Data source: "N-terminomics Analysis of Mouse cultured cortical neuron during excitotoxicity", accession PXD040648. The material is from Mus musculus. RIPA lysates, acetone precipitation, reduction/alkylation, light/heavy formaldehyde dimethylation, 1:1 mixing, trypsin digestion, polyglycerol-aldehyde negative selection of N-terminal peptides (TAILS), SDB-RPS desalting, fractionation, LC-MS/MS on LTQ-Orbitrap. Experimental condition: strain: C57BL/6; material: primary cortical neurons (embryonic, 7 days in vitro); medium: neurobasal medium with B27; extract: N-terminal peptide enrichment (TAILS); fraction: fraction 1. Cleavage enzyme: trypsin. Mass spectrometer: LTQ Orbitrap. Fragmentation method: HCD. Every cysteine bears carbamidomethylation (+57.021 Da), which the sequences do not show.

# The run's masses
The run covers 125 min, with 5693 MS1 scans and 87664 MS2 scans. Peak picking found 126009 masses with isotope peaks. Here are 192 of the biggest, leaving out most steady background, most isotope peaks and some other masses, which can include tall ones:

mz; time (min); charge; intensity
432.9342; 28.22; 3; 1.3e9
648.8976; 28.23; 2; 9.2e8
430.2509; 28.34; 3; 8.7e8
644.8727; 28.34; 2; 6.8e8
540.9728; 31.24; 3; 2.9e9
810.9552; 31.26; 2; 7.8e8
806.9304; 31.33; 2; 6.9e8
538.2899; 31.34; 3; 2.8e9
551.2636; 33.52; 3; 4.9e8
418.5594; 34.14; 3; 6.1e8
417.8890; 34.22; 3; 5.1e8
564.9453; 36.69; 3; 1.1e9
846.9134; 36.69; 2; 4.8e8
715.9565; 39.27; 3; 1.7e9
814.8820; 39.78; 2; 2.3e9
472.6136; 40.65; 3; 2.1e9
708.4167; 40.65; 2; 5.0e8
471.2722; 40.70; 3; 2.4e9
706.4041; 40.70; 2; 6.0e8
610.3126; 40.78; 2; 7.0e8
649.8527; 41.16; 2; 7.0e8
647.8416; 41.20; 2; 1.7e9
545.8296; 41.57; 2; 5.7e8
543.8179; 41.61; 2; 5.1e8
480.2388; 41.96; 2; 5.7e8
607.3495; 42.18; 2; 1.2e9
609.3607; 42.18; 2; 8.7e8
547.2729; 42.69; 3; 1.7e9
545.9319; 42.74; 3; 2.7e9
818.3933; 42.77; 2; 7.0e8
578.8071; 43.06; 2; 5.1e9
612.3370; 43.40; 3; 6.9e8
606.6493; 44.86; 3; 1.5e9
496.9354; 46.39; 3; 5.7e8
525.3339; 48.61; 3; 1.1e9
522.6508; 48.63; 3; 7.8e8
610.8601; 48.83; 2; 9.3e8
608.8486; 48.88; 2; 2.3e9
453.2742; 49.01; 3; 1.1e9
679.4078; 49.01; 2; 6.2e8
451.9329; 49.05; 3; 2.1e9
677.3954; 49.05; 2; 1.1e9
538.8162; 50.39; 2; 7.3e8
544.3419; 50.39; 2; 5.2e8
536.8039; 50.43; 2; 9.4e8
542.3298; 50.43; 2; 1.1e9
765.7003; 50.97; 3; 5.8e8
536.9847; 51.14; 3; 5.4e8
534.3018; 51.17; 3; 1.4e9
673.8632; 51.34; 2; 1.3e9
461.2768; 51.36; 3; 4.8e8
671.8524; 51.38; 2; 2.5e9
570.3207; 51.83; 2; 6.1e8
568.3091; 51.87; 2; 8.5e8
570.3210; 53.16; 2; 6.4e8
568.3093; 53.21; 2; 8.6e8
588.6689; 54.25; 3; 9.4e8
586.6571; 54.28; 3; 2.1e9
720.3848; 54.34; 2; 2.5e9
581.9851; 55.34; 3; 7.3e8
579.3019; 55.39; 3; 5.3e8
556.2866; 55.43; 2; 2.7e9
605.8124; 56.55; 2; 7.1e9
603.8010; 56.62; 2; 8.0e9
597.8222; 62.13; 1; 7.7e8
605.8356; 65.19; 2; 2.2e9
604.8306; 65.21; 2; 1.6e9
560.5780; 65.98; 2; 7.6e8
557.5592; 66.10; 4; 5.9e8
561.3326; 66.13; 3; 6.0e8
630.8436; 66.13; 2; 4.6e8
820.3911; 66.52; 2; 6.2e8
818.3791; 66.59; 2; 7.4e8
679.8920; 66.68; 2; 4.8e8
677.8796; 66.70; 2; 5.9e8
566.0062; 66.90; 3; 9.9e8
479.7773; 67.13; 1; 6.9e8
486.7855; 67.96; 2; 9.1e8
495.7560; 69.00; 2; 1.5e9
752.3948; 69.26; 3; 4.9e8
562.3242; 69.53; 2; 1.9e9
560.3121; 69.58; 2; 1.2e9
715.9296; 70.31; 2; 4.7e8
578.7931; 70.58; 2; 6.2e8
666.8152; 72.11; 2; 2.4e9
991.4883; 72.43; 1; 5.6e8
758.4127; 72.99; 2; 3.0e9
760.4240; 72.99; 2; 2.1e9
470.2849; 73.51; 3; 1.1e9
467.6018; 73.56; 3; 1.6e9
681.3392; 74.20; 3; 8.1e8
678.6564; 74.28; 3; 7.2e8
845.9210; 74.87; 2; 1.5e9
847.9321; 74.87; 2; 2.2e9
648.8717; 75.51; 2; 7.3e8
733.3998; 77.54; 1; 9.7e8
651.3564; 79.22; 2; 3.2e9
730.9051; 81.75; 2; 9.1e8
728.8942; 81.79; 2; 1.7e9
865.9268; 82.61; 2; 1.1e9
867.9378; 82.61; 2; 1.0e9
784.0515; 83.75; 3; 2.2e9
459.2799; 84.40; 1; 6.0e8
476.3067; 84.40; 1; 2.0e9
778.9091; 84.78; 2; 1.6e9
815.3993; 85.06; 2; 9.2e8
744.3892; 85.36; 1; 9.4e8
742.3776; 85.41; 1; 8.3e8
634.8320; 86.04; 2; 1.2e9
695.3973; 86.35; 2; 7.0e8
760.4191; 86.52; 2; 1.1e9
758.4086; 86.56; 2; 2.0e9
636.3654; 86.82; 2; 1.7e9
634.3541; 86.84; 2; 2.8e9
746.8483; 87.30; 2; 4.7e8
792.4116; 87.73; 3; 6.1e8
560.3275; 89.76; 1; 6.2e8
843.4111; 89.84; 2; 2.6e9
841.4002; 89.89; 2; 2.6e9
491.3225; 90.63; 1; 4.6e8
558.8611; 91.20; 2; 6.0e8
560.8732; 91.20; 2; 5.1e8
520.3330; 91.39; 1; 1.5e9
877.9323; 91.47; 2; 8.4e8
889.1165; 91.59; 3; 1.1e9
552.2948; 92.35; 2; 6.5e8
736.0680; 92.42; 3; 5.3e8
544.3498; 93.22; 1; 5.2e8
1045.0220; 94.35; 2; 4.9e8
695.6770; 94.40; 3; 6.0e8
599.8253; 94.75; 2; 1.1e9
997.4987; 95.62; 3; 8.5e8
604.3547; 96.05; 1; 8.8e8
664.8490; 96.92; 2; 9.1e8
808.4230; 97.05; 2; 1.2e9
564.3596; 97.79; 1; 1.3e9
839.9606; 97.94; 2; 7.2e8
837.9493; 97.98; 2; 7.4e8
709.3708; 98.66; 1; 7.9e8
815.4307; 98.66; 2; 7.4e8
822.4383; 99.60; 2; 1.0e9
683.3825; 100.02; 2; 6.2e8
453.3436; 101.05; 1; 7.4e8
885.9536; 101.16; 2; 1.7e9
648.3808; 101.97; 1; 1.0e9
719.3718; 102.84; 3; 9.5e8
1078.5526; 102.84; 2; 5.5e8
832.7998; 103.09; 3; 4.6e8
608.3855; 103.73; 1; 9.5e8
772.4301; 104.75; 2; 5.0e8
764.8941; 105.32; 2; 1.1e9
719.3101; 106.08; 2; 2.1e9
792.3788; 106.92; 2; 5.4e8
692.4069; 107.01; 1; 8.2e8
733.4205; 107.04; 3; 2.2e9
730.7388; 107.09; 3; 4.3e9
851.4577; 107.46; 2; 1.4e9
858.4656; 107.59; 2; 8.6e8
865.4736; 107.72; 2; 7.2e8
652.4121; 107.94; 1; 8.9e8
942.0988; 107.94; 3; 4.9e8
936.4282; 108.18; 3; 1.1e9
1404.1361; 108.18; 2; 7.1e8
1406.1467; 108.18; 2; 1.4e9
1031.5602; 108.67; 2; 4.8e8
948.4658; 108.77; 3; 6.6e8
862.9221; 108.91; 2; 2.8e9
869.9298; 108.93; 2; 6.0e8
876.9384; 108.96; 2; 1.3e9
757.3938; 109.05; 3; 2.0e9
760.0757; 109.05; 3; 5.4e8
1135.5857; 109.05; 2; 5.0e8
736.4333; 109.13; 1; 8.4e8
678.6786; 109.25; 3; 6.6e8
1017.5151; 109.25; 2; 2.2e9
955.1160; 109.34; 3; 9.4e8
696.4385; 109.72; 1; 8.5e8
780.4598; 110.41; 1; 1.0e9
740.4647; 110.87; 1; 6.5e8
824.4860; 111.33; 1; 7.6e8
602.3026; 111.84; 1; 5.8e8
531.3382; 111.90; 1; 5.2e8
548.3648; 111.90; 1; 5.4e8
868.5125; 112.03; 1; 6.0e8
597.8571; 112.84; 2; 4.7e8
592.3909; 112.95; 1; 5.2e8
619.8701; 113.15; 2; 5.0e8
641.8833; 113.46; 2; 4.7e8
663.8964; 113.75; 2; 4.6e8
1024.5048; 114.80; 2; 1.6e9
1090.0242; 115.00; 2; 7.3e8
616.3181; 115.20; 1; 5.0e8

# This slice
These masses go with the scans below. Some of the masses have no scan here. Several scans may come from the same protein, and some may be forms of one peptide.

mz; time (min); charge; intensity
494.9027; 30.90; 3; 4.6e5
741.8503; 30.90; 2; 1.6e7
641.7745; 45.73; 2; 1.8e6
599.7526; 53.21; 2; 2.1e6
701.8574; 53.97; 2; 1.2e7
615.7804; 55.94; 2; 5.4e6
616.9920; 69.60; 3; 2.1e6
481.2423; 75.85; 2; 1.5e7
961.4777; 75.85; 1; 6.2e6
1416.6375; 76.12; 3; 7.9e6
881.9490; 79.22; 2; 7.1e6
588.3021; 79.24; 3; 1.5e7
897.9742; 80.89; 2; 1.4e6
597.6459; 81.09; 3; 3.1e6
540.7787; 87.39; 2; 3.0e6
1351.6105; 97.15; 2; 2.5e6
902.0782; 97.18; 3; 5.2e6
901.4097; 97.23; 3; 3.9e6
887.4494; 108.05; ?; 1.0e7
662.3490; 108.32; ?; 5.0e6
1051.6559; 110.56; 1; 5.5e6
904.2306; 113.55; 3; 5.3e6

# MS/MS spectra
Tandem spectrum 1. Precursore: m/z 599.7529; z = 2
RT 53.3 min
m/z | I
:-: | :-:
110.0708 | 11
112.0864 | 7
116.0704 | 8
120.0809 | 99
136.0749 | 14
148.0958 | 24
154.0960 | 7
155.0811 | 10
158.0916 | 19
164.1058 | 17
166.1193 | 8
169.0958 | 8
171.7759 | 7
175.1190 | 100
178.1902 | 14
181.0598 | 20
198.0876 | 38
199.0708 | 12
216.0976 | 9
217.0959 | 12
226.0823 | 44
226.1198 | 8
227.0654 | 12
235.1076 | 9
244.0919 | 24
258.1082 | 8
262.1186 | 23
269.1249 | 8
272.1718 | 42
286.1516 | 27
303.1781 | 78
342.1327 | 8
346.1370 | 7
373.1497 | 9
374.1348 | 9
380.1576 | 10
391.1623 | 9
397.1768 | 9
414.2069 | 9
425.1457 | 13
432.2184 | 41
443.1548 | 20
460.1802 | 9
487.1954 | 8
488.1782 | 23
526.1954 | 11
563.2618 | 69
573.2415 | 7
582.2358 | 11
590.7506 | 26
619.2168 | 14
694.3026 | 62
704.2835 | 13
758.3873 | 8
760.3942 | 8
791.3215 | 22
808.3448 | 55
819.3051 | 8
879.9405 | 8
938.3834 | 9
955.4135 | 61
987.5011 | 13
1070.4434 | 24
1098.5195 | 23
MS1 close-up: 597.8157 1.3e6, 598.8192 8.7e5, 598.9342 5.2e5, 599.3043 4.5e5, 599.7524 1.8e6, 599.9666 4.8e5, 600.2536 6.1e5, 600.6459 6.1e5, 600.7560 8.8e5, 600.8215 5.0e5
Interpretation: QDFNMMEQR
Estimated probability: 0.99
Not ruled out: -
Protein: Gamma-adducin (Add3, Q9QYB5)
Peak identities: y1 (175.1190), y2 (303.1781), y3 (432.2184), y4 (563.2618), y5 (694.3026), y6 (808.3448), y7 (955.4135), y8 (1070.4434), b2 (244.0919), b3 (391.1623), y1-NH3 (158.0916), y2-NH3 (286.1516), y3-H2O (414.2069), y6-NH3 (791.3215), y7-NH3 (938.3834), b2-H2O (226.0823), b2-NH3 (227.0654), b3-H2O (373.1497), b3-NH3 (374.1348), b4-H2O (487.1954), b4-NH3 (488.1782), b5-NH3 (619.2168), a2 (216.0976), precursor-H2O++ (590.7506), EQ internal (258.1082), FN internal (262.1186), imm(R-NH3) (112.0864), imm(F) (120.0809)

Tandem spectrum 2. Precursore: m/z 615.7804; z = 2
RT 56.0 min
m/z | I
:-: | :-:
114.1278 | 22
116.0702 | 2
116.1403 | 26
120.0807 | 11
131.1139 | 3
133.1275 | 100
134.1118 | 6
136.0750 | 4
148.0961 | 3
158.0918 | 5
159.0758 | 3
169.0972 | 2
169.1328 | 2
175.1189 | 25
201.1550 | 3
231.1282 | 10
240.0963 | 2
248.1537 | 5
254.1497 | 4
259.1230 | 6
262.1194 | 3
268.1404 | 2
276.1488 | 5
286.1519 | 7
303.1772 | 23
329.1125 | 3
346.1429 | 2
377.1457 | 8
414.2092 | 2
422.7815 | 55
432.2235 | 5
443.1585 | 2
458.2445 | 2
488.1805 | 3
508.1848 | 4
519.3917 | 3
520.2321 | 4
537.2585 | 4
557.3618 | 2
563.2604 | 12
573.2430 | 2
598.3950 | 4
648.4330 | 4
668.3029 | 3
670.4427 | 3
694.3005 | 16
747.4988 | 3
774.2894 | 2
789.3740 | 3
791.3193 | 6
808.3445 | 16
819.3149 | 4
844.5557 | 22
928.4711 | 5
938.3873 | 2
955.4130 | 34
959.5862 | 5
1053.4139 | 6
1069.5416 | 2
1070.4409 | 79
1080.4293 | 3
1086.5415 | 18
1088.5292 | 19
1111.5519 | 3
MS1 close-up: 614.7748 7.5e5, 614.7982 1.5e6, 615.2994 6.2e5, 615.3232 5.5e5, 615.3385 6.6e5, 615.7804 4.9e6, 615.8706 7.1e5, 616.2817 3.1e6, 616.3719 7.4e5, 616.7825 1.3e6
Compared with scan 1, the neutral mass is about 32.06 Da heavier. Shared peaks include scan 1's y1, y2, y3, y4, y5, y6, y7 and y8. Shifted by that mass: that scan's b2 to 276.1488.
Interpretation: [Dimethyl:2H(4)]-QDFNMMEQR
Estimated probability: 0.90
Not ruled out: -
Protein: Gamma-adducin (Add3, Q9QYB5)
Peak identities: y1 (175.1189), y2 (303.1772), y3 (432.2235), y4 (563.2604), y5 (694.3005), y6 (808.3445), y7 (955.4130), y8 (1070.4409), b2 (276.1488), b4 (537.2585), b5 (668.3029), y1-NH3 (158.0918), y2-NH3 (286.1519), y3-H2O (414.2092), y6-NH3 (791.3193), y7-NH3 (938.3873), y8-NH3 (1053.4139), b2-NH3 (259.1230), b4-NH3 (520.2321), a1 (133.1275), a2 (248.1537), FN internal (262.1194), DFN internal (377.1457), DFNM internal (508.1848), imm(F) (120.0807)

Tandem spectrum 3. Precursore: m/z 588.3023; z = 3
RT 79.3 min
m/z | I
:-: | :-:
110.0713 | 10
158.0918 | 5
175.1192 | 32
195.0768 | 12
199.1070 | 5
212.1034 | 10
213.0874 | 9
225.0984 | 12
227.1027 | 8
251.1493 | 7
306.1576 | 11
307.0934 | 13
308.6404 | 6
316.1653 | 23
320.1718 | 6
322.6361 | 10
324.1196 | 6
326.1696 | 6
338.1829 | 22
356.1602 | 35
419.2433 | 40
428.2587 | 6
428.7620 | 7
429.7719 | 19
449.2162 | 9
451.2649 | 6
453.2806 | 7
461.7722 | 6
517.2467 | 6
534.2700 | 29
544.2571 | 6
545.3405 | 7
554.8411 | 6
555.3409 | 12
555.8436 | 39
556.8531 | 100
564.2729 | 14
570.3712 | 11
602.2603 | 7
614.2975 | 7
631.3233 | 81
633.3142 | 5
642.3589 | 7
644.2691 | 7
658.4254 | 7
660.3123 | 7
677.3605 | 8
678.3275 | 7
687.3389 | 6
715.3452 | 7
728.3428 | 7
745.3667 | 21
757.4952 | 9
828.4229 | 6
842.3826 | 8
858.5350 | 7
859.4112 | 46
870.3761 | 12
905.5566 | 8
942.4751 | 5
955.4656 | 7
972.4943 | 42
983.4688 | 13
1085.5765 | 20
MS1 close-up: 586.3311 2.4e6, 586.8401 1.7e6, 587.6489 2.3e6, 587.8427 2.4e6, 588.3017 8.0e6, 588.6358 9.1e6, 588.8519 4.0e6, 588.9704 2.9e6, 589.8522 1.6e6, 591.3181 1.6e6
Interpretation: NPEISHLLNNPDIMR
Estimated probability: 0.99
Not ruled out: -
Protein: Ubiquilin-2 (Ubqln2, Q9QZM0)
Peak identities: y1 (175.1192), y2 (306.1576), y3 (419.2433), y4 (534.2700), y5 (631.3233), y5++ (316.1653), y6 (745.3667), y7 (859.4112), y8 (972.4943), y9 (1085.5765), b2 (212.1034), b6 (678.3275), y1-NH3 (158.0918), y4-NH3 (517.2467), y5-NH3 (614.2975), y6-NH3 (728.3428), y7-NH3 (842.3826), y8-NH3 (955.4656), b2-NH3 (195.0768), b3-NH3 (324.1196), b6-H2O (660.3123), PE-CO internal (199.1070), PD internal (213.0874), SH internal (225.0984), PE internal (227.1027), HL internal (251.1493), ISH-H2O internal (320.1718), PDI internal (326.1696), ISH internal (338.1829), ISHL internal (451.2649), PEISHL internal (677.3605), imm(H) (110.0713)

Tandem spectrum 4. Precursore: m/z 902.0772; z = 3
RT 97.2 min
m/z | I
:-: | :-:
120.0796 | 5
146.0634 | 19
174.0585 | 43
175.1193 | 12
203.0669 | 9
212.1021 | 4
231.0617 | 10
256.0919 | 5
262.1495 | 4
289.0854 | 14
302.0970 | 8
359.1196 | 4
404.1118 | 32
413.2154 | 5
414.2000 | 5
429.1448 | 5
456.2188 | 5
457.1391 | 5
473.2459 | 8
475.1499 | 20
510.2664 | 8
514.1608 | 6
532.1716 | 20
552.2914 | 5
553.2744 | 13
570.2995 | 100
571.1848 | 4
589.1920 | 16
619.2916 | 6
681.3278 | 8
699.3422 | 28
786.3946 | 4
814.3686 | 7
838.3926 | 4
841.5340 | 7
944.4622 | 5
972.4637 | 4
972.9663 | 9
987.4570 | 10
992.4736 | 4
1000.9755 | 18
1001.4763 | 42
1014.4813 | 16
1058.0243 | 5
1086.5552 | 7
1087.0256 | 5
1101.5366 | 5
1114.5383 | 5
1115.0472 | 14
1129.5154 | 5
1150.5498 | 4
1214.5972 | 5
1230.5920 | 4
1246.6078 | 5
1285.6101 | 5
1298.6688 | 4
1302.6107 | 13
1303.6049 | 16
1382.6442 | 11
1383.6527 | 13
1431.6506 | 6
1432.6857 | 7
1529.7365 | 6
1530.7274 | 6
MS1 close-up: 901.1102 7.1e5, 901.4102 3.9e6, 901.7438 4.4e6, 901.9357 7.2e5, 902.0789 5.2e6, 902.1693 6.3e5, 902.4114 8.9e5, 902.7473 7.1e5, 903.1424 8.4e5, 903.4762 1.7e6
Interpretation: no confident match

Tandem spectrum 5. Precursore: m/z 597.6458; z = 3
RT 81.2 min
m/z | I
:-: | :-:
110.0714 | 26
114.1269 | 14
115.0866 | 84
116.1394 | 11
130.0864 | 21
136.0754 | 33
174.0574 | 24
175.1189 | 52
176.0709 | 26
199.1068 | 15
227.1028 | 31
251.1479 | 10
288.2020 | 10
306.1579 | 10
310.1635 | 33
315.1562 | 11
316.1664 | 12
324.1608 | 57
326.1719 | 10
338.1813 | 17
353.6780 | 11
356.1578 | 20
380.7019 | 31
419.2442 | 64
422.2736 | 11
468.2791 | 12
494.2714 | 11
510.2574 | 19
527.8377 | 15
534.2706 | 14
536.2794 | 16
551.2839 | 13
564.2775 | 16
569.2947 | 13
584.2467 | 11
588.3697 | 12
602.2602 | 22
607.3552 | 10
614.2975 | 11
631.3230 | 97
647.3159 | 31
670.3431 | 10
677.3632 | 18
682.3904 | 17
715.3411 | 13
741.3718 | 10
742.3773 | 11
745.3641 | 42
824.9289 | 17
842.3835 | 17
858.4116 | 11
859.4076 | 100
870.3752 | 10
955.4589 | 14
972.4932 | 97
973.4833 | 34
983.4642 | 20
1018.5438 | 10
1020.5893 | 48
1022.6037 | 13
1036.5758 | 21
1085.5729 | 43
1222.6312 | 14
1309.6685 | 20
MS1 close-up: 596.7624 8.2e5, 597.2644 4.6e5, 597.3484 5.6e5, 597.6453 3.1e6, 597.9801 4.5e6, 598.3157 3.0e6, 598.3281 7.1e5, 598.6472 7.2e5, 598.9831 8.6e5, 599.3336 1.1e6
Relative to scan 3, this peptide measures about 28.03 Da heavier. The peaks in common include scan 3's y3, y4, y5, y5++, y6, y7, y8 and y9.
Interpretation: [Dimethyl]-NPEISHLLNNPDIMR
Estimated probability: 0.90
Not ruled out: -
Protein: Ubiquilin-2 (Ubqln2, Q9QZM0)
Peak identities: y1 (175.1189), y2 (306.1579), y3 (419.2442), y4 (534.2706), y5 (631.3230), y5++ (316.1664), y6 (745.3641), y7 (859.4076), y8 (972.4932), y9 (1085.5729), y10 (1222.6312), y11 (1309.6685), y14++ (824.9289), b5 (569.2947), b6++ (353.6780), y5-NH3 (614.2975), y7-NH3 (842.3835), y8-NH3 (955.4589), b5-H2O (551.2839), a1 (115.0866), PE-CO internal (199.1068), PE internal (227.1028), HL internal (251.1479), PDI internal (326.1719), ISH internal (338.1813), PEISH internal (564.2775), PEISHL internal (677.3632), imm(H) (110.0714)

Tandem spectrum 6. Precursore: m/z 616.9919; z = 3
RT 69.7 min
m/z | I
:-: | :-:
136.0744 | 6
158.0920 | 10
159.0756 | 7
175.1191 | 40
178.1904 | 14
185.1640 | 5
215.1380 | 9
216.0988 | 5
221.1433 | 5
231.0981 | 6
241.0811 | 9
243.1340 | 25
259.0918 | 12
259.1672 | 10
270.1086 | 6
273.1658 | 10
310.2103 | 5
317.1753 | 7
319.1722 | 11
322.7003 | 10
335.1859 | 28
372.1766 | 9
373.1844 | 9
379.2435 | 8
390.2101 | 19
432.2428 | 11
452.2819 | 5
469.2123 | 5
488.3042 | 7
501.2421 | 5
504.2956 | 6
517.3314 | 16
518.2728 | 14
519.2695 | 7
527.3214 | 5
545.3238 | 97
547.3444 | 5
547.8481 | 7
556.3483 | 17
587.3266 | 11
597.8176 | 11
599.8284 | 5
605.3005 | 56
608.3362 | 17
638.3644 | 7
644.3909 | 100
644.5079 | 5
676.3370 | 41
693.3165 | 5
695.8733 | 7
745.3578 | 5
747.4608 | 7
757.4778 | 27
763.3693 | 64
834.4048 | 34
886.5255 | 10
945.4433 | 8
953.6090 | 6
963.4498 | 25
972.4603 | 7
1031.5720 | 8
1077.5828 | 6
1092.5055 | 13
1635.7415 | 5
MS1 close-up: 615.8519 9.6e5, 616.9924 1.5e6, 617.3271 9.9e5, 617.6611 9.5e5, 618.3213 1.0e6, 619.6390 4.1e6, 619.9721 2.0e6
Interpretation: [Dimethyl:2H(4)]-TSNPLVLEEASASQAGSR
Estimated probability: 0.90
Not ruled out: -
Protein: ATP-binding cassette sub-family F member 3 (Abcf3, Q8K268)
Peak identities: y1 (175.1191), y3 (319.1722), y4 (390.2101), y5 (518.2728), y6 (605.3005), y7 (676.3370), y8 (763.3693), y9 (834.4048), y10 (963.4498), b2 (221.1433), b3 (335.1859), b4 (432.2428), b5 (545.3238), b6 (644.3909), b7 (757.4778), b8 (886.5255), y1-NH3 (158.0920), y4-NH3 (373.1844), y5-NH3 (501.2421), y8-H2O (745.3578), y10-H2O (945.4433), b3-H2O (317.1753), a5 (517.3314), AS internal (159.0756), LE-CO internal (215.1380), SQ internal (216.0988), EE-CO internal (231.0981), EE-H2O internal (241.0811), LE internal (243.1340), EE internal (259.0918), PLV internal (310.2103), LEE internal (372.1766)

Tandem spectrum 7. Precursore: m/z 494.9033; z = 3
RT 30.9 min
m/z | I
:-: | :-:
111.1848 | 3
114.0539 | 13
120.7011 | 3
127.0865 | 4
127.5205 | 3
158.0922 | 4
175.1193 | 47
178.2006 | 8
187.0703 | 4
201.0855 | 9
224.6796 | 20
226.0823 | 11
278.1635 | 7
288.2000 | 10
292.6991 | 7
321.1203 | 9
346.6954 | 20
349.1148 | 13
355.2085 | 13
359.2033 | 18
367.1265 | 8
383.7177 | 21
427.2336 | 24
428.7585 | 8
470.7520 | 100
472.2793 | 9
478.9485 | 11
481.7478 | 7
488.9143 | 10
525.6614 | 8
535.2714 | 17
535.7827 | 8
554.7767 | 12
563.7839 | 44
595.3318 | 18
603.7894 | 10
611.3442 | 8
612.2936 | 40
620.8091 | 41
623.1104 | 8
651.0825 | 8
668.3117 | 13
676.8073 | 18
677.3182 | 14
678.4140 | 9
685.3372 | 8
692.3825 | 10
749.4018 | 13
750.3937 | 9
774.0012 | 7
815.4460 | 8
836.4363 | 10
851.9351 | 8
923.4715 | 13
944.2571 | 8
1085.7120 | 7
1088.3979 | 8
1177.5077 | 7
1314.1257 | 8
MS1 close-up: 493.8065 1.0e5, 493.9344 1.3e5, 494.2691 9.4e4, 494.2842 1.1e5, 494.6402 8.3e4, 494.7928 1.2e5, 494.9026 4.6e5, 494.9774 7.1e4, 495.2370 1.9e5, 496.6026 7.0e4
Interpretation: [Acetyl]-AENGESSGPPRPSR
Estimated probability: 0.99
Not ruled out: -
Protein: Ubiquilin-2 (Ubqln2, Q9QZM0)
Peak identities: y1 (175.1193), y3 (359.2033), y6++ (355.2085), y7++ (383.7177), y8++ (427.2336), y9++ (470.7520), y10++ (535.2714), y11++ (563.7839), y12++ (620.8091), y13++ (685.3372), b1 (114.0539), y1-NH3 (158.0922), y5-NH3 (595.3318), y6-NH3 (692.3825), y6-NH3++ (346.6954), y7-NH3 (749.4018), y8-NH3 (836.4363), y9-NH3 (923.4715), y11-H2O++ (554.7767), y12-NH3++ (612.2936), y13-NH3++ (676.8073), GE internal (187.0703)

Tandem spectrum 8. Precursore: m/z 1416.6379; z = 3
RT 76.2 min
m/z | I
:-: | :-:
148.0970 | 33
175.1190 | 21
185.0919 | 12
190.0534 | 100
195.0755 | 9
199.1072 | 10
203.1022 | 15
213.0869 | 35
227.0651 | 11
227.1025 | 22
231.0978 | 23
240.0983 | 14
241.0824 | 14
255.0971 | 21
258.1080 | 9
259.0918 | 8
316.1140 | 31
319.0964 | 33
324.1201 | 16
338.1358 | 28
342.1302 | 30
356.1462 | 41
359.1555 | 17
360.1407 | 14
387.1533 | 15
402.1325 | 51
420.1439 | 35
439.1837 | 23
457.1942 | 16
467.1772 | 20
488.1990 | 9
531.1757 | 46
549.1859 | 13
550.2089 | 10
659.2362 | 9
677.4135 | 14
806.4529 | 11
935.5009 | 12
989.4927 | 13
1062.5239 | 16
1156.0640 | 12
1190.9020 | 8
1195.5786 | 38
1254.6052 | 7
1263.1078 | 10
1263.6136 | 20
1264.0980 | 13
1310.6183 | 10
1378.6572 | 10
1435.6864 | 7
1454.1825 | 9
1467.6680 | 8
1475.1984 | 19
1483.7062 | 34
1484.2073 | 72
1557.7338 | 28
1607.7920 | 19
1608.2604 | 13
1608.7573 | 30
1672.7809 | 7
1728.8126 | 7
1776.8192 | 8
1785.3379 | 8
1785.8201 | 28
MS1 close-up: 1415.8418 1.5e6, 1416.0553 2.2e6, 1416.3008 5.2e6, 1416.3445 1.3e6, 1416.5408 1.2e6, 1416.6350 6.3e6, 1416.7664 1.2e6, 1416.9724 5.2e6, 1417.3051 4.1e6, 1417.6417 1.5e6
Interpretation: MYSGNRSGDQGYWEDGAGAEGAAPAGTRSPAPLFSPTAYER
Estimated probability: 0.20
Not ruled out: RMYTDIQEPMLN[Deamidated]AAQEQFGGNPFATVGSSSTSGEGTQPSR 0.15; RMYTDIQEPMLNAAQEQFGGN[Deamidated]PFATVGSSSTSGEGTQPSR 0.10
Peak identities (top candidate): y1 (175.1190)

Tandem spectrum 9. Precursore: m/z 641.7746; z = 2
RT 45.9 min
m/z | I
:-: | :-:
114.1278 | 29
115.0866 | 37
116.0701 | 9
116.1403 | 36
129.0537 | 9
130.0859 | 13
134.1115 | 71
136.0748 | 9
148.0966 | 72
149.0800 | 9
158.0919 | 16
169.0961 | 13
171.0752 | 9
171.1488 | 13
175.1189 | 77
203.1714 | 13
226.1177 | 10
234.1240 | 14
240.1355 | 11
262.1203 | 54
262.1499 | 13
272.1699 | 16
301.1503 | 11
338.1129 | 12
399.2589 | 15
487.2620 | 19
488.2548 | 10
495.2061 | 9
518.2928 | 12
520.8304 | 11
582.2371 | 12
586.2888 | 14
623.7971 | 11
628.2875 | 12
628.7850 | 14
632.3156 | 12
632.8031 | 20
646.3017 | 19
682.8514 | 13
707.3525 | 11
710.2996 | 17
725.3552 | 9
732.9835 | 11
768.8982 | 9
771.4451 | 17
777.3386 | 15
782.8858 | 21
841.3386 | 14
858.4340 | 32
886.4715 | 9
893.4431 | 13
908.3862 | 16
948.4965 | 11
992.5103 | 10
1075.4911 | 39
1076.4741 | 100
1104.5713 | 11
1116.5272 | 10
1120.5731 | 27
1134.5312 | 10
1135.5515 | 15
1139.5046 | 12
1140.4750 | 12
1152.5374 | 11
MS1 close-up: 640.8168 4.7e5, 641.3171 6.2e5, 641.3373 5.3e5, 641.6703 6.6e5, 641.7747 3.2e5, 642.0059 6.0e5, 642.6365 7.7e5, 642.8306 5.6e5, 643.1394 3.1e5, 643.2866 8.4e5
Interpretation: [Dimethyl]-NPAMMQEMM[Oxidation]R
Estimated probability: 0.45
Not ruled out: [Dimethyl]-NPAMMQEM[Oxidation]MR 0.45
The site of the modification is ambiguous.
Protein: Ubiquilin-2 (Ubqln2, Q9QZM0) (or a close relative)
Peak identities (top candidate): y1 (175.1189), y4 (582.2371), y5 (710.2996), y6 (841.3386), y9 (1140.4750), b2 (240.1355), y1-NH3 (158.0919), y5-CH4SO (646.3017), y6-CH4SO (777.3386), y7-CH4SO (908.3862), y9-CH4SO (1076.4741), a1 (115.0866)

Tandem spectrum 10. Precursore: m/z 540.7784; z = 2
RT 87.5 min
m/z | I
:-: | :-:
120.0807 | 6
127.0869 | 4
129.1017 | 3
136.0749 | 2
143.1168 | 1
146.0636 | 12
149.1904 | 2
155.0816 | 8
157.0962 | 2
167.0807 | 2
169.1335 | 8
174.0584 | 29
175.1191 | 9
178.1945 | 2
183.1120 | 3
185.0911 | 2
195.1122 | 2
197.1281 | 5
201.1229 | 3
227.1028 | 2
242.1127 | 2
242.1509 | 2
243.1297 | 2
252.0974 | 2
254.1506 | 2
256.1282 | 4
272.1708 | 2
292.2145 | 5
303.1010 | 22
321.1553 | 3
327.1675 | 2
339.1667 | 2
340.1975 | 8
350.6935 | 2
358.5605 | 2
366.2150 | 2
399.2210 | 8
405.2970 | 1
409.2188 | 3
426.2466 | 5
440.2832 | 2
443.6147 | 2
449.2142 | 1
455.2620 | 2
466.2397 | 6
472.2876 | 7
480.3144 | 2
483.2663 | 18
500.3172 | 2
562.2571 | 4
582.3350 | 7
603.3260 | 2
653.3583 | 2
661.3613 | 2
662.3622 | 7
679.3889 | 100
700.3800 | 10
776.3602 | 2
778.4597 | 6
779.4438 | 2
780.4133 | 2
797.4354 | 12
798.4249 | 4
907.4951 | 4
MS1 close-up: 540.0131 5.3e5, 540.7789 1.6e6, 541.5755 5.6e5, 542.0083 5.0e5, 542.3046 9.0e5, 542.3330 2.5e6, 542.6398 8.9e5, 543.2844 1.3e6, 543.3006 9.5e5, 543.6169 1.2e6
Interpretation: [Acetyl]-MEVPVGPGPR
Estimated probability: 0.99
Not ruled out: -
Protein: Protein DENND6B (Dennd6b, Q9D9V7)
Peak identities: y1 (175.1191), y2 (272.1708), y4 (426.2466), y5 (483.2663), y6 (582.3350), y7 (679.3889), y7++ (340.1975), y8 (778.4597), y9 (907.4951), b1 (174.0584), b2 (303.1010), y4-NH3 (409.2188), y5-NH3 (466.2397), y7-NH3 (662.3622), a1 (146.0636), GP-CO internal (127.0869), VG-CO internal (129.1017), GP internal (155.0816), VG internal (157.0962), VP-CO internal (169.1335), VP internal (197.1281), PVG internal (254.1506)

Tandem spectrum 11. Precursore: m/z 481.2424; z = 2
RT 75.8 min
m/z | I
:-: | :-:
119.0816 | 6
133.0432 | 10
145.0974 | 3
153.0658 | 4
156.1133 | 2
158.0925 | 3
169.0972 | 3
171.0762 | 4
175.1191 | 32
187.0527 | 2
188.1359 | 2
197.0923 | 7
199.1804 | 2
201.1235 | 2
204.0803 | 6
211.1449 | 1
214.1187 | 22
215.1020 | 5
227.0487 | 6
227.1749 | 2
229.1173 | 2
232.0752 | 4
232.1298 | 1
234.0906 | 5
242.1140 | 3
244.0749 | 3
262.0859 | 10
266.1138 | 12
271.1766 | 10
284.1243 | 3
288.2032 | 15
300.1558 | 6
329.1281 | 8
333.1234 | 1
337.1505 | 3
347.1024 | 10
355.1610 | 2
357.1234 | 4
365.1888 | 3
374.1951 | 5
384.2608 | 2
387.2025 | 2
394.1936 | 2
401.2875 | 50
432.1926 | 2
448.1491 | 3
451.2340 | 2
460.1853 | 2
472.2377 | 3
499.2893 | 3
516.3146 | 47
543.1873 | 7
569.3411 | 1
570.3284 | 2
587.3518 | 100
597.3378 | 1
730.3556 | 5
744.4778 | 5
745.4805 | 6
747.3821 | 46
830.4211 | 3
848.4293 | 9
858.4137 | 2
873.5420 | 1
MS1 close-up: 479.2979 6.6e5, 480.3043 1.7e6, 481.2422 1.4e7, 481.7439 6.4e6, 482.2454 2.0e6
Interpretation: [Acetyl]-ATCADILR
Estimated probability: 0.99
Not ruled out: -
Protein: ATP-binding cassette sub-family F member 3 (Abcf3, Q8K268)
Peak identities: y1 (175.1191), y2 (288.2032), y3 (401.2875), y4 (516.3146), y5 (587.3518), y6 (747.3821), y6++ (374.1951), y7 (848.4293), b2 (215.1020), y1-NH3 (158.0925), y2-NH3 (271.1766), y3-NH3 (384.2608), y4-NH3 (499.2893), y5-H2O (569.3411), y5-NH3 (570.3284), y6-NH3 (730.3556), y6-H2O++ (365.1888), y7-H2O (830.4211), b2-H2O (197.0923), b3-H2O (357.1234), b5-H2O (543.1873), precursor-H2O++ (472.2377), IL-CO internal (199.1804), DI-CO internal (201.1235), CA-CO internal (204.0803), IL internal (227.1749), DI internal (229.1173), CA internal (232.0752), TC-CO internal (234.0906), TC-H2O internal (244.0749), TC internal (262.0859), ADI internal (300.1558), TCA internal (333.1234), CAD internal (347.1024), TCAD internal (448.1491), CADI internal (460.1853), imm(C(cam)) (133.0432)

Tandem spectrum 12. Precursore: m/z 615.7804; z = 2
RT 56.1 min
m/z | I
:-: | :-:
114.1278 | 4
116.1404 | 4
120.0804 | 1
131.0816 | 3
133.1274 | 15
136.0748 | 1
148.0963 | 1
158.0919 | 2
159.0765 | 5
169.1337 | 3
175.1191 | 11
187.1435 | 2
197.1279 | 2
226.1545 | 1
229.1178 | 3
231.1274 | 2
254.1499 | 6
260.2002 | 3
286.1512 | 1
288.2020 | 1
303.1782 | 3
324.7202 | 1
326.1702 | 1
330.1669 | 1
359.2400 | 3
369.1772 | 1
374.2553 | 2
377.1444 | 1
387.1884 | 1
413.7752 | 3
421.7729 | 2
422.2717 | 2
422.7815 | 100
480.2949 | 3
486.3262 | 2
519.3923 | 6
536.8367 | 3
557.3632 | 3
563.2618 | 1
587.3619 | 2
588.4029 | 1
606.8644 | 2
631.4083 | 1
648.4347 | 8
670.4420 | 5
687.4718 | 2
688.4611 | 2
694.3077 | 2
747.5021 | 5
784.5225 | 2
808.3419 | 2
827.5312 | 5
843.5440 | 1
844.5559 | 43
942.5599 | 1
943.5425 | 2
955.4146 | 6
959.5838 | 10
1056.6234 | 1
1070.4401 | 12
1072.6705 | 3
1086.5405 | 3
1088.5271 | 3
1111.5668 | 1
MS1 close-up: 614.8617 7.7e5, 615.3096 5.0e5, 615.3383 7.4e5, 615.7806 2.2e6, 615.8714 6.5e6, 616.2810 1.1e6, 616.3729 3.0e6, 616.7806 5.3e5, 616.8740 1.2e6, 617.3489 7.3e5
Same precursor as scan 2 and at about the same time. Recurring here: scan 2's y1, y2, y4, y5, y6, y7 and y8.
Interpretation: [Dimethyl:2H(4)]-QDFNMMEQR
Estimated probability: 0.75
Not ruled out: -
Protein: Gamma-adducin (Add3, Q9QYB5), if the peptide is right
Peak identities: y1 (175.1191), y2 (303.1782), y4 (563.2618), y5 (694.3077), y6 (808.3419), y7 (955.4146), y8 (1070.4401), y1-NH3 (158.0919), y2-NH3 (286.1512), a1 (133.1274), imm(F) (120.0804)

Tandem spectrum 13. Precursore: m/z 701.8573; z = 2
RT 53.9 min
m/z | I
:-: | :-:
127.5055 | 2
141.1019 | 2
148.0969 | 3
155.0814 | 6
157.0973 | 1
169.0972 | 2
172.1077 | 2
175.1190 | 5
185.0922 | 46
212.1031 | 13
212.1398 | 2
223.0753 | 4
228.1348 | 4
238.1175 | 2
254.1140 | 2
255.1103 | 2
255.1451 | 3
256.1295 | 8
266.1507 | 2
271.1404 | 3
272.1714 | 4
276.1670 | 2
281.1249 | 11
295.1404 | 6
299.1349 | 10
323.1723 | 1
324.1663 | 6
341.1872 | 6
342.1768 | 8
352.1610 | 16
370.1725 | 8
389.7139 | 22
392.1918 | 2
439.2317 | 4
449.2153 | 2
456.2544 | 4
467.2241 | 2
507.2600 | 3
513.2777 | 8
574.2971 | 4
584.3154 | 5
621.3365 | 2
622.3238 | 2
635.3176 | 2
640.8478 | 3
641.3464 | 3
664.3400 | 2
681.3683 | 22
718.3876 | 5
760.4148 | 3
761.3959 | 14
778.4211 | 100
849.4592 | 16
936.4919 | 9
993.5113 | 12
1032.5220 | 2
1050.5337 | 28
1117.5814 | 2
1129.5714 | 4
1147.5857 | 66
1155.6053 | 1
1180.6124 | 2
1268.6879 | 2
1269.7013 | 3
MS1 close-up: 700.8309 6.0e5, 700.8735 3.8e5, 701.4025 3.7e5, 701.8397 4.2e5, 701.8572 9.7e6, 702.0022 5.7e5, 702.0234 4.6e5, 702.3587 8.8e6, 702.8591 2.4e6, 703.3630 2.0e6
Interpretation: [Acetyl]-AAAPGGSAPPAGPSPR
Estimated probability: 0.99
Not ruled out: -
Protein: CUGBP Elav-like family member 6 (Celf6, Q7TN33)
Peak identities: y1 (175.1190), y2 (272.1714), y4 (456.2544), y5 (513.2777), y6 (584.3154), y7 (681.3683), y8 (778.4211), y8++ (389.7139), y9 (849.4592), y10 (936.4919), y11 (993.5113), y12 (1050.5337), y13 (1147.5857), y13++ (574.2971), b2 (185.0922), b3 (256.1295), b6 (467.2241), y2-NH3 (255.1451), y3-NH3 (342.1768), y4-NH3 (439.2317), y7-NH3 (664.3400), y8-H2O (760.4148), y8-NH3 (761.3959), y12-H2O (1032.5220), y13-H2O (1129.5714), b3-H2O (238.1175), b5-H2O (392.1918), b6-H2O (449.2153), a2 (157.0973), a3 (228.1348), AP-CO internal (141.1019), PG internal (155.0814), AP internal (169.0972), PGG internal (212.1031), APP internal (266.1507), PGGS internal (299.1349), PPAG internal (323.1723), PGGSA internal (370.1725), PPAGPS internal (507.2600)

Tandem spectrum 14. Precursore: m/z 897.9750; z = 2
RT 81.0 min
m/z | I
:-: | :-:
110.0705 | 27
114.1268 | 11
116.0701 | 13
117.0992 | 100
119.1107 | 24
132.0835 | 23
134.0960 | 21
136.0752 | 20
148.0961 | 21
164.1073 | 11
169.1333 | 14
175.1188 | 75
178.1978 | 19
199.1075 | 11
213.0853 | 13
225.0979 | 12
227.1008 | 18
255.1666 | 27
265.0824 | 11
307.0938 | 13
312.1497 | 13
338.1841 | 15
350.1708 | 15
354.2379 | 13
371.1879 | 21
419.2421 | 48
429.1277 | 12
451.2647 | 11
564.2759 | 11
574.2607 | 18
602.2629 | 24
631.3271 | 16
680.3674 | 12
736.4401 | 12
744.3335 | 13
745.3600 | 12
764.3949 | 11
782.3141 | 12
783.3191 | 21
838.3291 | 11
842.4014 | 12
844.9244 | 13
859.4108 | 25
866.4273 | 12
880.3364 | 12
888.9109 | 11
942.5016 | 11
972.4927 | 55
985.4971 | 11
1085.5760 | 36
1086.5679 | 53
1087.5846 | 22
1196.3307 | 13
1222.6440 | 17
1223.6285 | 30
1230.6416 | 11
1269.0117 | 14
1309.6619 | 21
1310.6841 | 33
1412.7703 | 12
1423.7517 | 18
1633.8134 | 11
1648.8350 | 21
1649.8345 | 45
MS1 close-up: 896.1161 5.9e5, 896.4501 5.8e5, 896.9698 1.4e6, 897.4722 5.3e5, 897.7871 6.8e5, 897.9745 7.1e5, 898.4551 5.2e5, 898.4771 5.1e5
Compared with scan 3, the neutral mass is about 32.05 Da heavier. The peaks in common include that scan's y1, y3, y5, y6, y7, y8 and y9.
Interpretation: [Dimethyl:2H(4)]-NPEISHLLNNPDIMR
Estimated probability: 0.90
Not ruled out: -
Protein: Ubiquilin-2 (Ubqln2, Q9QZM0)
Peak identities: y1 (175.1188), y3 (419.2421), y5 (631.3271), y6 (745.3600), y7 (859.4108), y8 (972.4927), y9 (1085.5760), y10 (1222.6440), y11 (1309.6619), y14 (1648.8350), a1 (119.1107), ISH internal (338.1841), ISHL internal (451.2647), PEISH internal (564.2759), imm(H) (110.0705)

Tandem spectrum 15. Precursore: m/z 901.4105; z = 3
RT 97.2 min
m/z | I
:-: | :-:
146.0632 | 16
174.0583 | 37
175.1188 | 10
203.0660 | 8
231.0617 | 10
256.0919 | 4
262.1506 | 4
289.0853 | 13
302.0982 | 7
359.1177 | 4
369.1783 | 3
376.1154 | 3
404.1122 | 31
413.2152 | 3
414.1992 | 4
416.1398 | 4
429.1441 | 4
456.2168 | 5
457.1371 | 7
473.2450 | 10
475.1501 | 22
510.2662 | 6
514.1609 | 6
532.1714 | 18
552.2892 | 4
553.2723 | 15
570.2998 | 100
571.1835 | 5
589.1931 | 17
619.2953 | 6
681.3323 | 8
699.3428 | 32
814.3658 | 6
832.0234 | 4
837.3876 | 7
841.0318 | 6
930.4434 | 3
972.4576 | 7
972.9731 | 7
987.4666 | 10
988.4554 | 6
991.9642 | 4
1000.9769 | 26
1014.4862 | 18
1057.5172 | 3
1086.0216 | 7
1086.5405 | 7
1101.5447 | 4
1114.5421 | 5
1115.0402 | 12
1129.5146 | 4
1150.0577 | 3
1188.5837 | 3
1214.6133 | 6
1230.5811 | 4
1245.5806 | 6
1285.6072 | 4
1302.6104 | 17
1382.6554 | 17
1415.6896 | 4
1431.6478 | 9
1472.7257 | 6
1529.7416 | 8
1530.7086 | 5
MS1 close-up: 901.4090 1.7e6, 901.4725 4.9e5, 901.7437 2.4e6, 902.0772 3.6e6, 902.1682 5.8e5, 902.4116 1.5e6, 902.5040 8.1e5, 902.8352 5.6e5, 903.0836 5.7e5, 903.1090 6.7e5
Interpretation: [Acetyl]-MDDAGGLGGSGGFRPGVDSLDEPPNSR
Estimated probability: 0.99
Not ruled out: -
Protein: RNA-binding protein 45 (Rbm45, Q8BHN5)
Peak identities: y1 (175.1188), y2 (262.1506), y4 (473.2450), y5 (570.2998), y6 (699.3428), y7 (814.3658), y9 (1014.4862), y10 (1129.5146), y12 (1285.6072), y13 (1382.6554), y19++ (972.4576), y20++ (1000.9769), y21++ (1057.5172), y22++ (1086.0216), y23++ (1114.5421), y24++ (1150.0577), b1 (174.0583), b2 (289.0853), b3 (404.1122), b4 (475.1501), b5 (532.1714), b6 (589.1931), y4-NH3 (456.2168), y5-H2O (552.2892), y5-NH3 (553.2723), y6-H2O (681.3323), y20-H2O++ (991.9642), b4-H2O (457.1371), b5-H2O (514.1609), b6-H2O (571.1835), a1 (146.0632), a3 (376.1154), DS internal (203.0660), DD internal (231.0617), DDA internal (302.0982), DDAG internal (359.1177), PGVD internal (369.1783), y23++ isotope (1115.0402)

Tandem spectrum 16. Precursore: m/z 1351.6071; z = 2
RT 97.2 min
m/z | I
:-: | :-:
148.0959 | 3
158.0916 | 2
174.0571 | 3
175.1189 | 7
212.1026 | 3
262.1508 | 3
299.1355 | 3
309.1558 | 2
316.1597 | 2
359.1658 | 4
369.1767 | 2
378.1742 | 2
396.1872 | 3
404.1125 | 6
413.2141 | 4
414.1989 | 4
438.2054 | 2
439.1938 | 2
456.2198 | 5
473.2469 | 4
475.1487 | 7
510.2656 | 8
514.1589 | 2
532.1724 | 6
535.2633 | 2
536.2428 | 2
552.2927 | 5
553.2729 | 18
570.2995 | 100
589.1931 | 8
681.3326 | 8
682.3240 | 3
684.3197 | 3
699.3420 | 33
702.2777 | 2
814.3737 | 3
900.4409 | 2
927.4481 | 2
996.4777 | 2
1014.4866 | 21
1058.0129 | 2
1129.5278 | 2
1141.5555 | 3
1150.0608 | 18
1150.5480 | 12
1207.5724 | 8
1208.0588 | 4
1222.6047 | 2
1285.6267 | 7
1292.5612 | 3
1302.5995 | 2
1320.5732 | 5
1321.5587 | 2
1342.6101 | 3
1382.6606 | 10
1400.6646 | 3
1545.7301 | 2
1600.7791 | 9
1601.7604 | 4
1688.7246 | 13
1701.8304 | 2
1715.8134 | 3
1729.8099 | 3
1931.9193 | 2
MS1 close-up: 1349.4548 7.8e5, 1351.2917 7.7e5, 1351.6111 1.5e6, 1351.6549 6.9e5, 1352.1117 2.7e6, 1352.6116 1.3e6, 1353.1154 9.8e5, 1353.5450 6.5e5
The same neutral mass as scan 15, at another charge and at about the same time. The peaks in common include scan 15's y4, y5, y6, y7, y9, y10, y13 and y24++.
Interpretation: [Acetyl]-MDDAGGLGGSGGFRPGVDSLDEPPNSR
Estimated probability: 0.99
Not ruled out: -
Protein: RNA-binding protein 45 (Rbm45, Q8BHN5)
Peak identities: y1 (175.1189), y2 (262.1508), y4 (473.2469), y5 (570.2995), y6 (699.3420), y7 (814.3737), y8 (927.4481), y9 (1014.4866), y10 (1129.5278), y13 (1382.6606), y17++ (900.4409), y24++ (1150.0608), y25++ (1207.5724), b1 (174.0571), b3 (404.1125), b4 (475.1487), b5 (532.1724), b6 (589.1931), b7 (702.2777), b14 (1320.5732), b18 (1688.7246), y1-NH3 (158.0916), y3-NH3 (359.1658), y4-NH3 (456.2198), y5-H2O (552.2927), y5-NH3 (553.2729), y6-H2O (681.3326), y6-NH3 (682.3240), y9-H2O (996.4777), y24-NH3++ (1141.5555), b5-H2O (514.1589), precursor-H2O++ (1342.6101), PN internal (212.1026), PNS internal (299.1355), PPN internal (309.1558), PGVD internal (369.1767), PPNS internal (396.1872)

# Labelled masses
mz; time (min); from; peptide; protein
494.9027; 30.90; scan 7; [Acetyl]-AENGESSGPPRPSR; Ubqln2
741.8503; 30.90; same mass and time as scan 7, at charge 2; [Acetyl]-AENGESSGPPRPSR; Ubqln2
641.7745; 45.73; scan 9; [Dimethyl]-NPAMMQEMM[Oxidation]R (site uncertain); Ubqln2 (or a close relative)
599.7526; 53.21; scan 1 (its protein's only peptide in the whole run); QDFNMMEQR; Add3 (rests on one peptide)
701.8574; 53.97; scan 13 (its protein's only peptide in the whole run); [Acetyl]-AAAPGGSAPPAGPSPR; Celf6 (rests on one peptide)
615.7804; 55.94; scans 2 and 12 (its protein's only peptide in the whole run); [Dimethyl:2H(4)]-QDFNMMEQR; Add3 (rests on one peptide)
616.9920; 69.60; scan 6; [Dimethyl:2H(4)]-TSNPLVLEEASASQAGSR; Abcf3
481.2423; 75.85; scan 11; [Acetyl]-ATCADILR; Abcf3
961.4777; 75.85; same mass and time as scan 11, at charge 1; [Acetyl]-ATCADILR; Abcf3
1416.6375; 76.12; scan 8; MYSGNRSGDQGYWEDGAGAEGAAPAGTRSPAPLFSPTAYER (only a guess); -
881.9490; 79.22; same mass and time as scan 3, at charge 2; NPEISHLLNNPDIMR; Ubqln2
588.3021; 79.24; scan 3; NPEISHLLNNPDIMR; Ubqln2
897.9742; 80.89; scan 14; [Dimethyl:2H(4)]-NPEISHLLNNPDIMR; Ubqln2
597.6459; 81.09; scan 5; [Dimethyl]-NPEISHLLNNPDIMR; Ubqln2
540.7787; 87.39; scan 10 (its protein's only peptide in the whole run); [Acetyl]-MEVPVGPGPR; Dennd6b (rests on one peptide)
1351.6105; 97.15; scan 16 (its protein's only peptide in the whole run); [Acetyl]-MDDAGGLGGSGGFRPGVDSLDEPPNSR; Rbm45 (rests on one peptide)
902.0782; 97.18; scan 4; unassigned; -
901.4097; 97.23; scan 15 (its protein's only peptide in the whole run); [Acetyl]-MDDAGGLGGSGGFRPGVDSLDEPPNSR; Rbm45 (rests on one peptide)
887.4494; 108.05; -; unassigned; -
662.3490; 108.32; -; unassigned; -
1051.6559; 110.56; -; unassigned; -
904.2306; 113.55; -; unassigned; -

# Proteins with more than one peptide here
- Scans 3, 5, 7, 9 and 14: 3 peptides of Ubiquilin-2 (Ubqln2, Q9QZM0). These scans cover residues 2-15, 229-243 and 251-260 of its 638 residues. 1 of the peptides could also come from a close relative.
- Scans 6 and 11: 2 peptides of ATP-binding cassette sub-family F member 3 (Abcf3, Q8K268). These scans cover residues 2-9 and 145-162 of its 709 residues.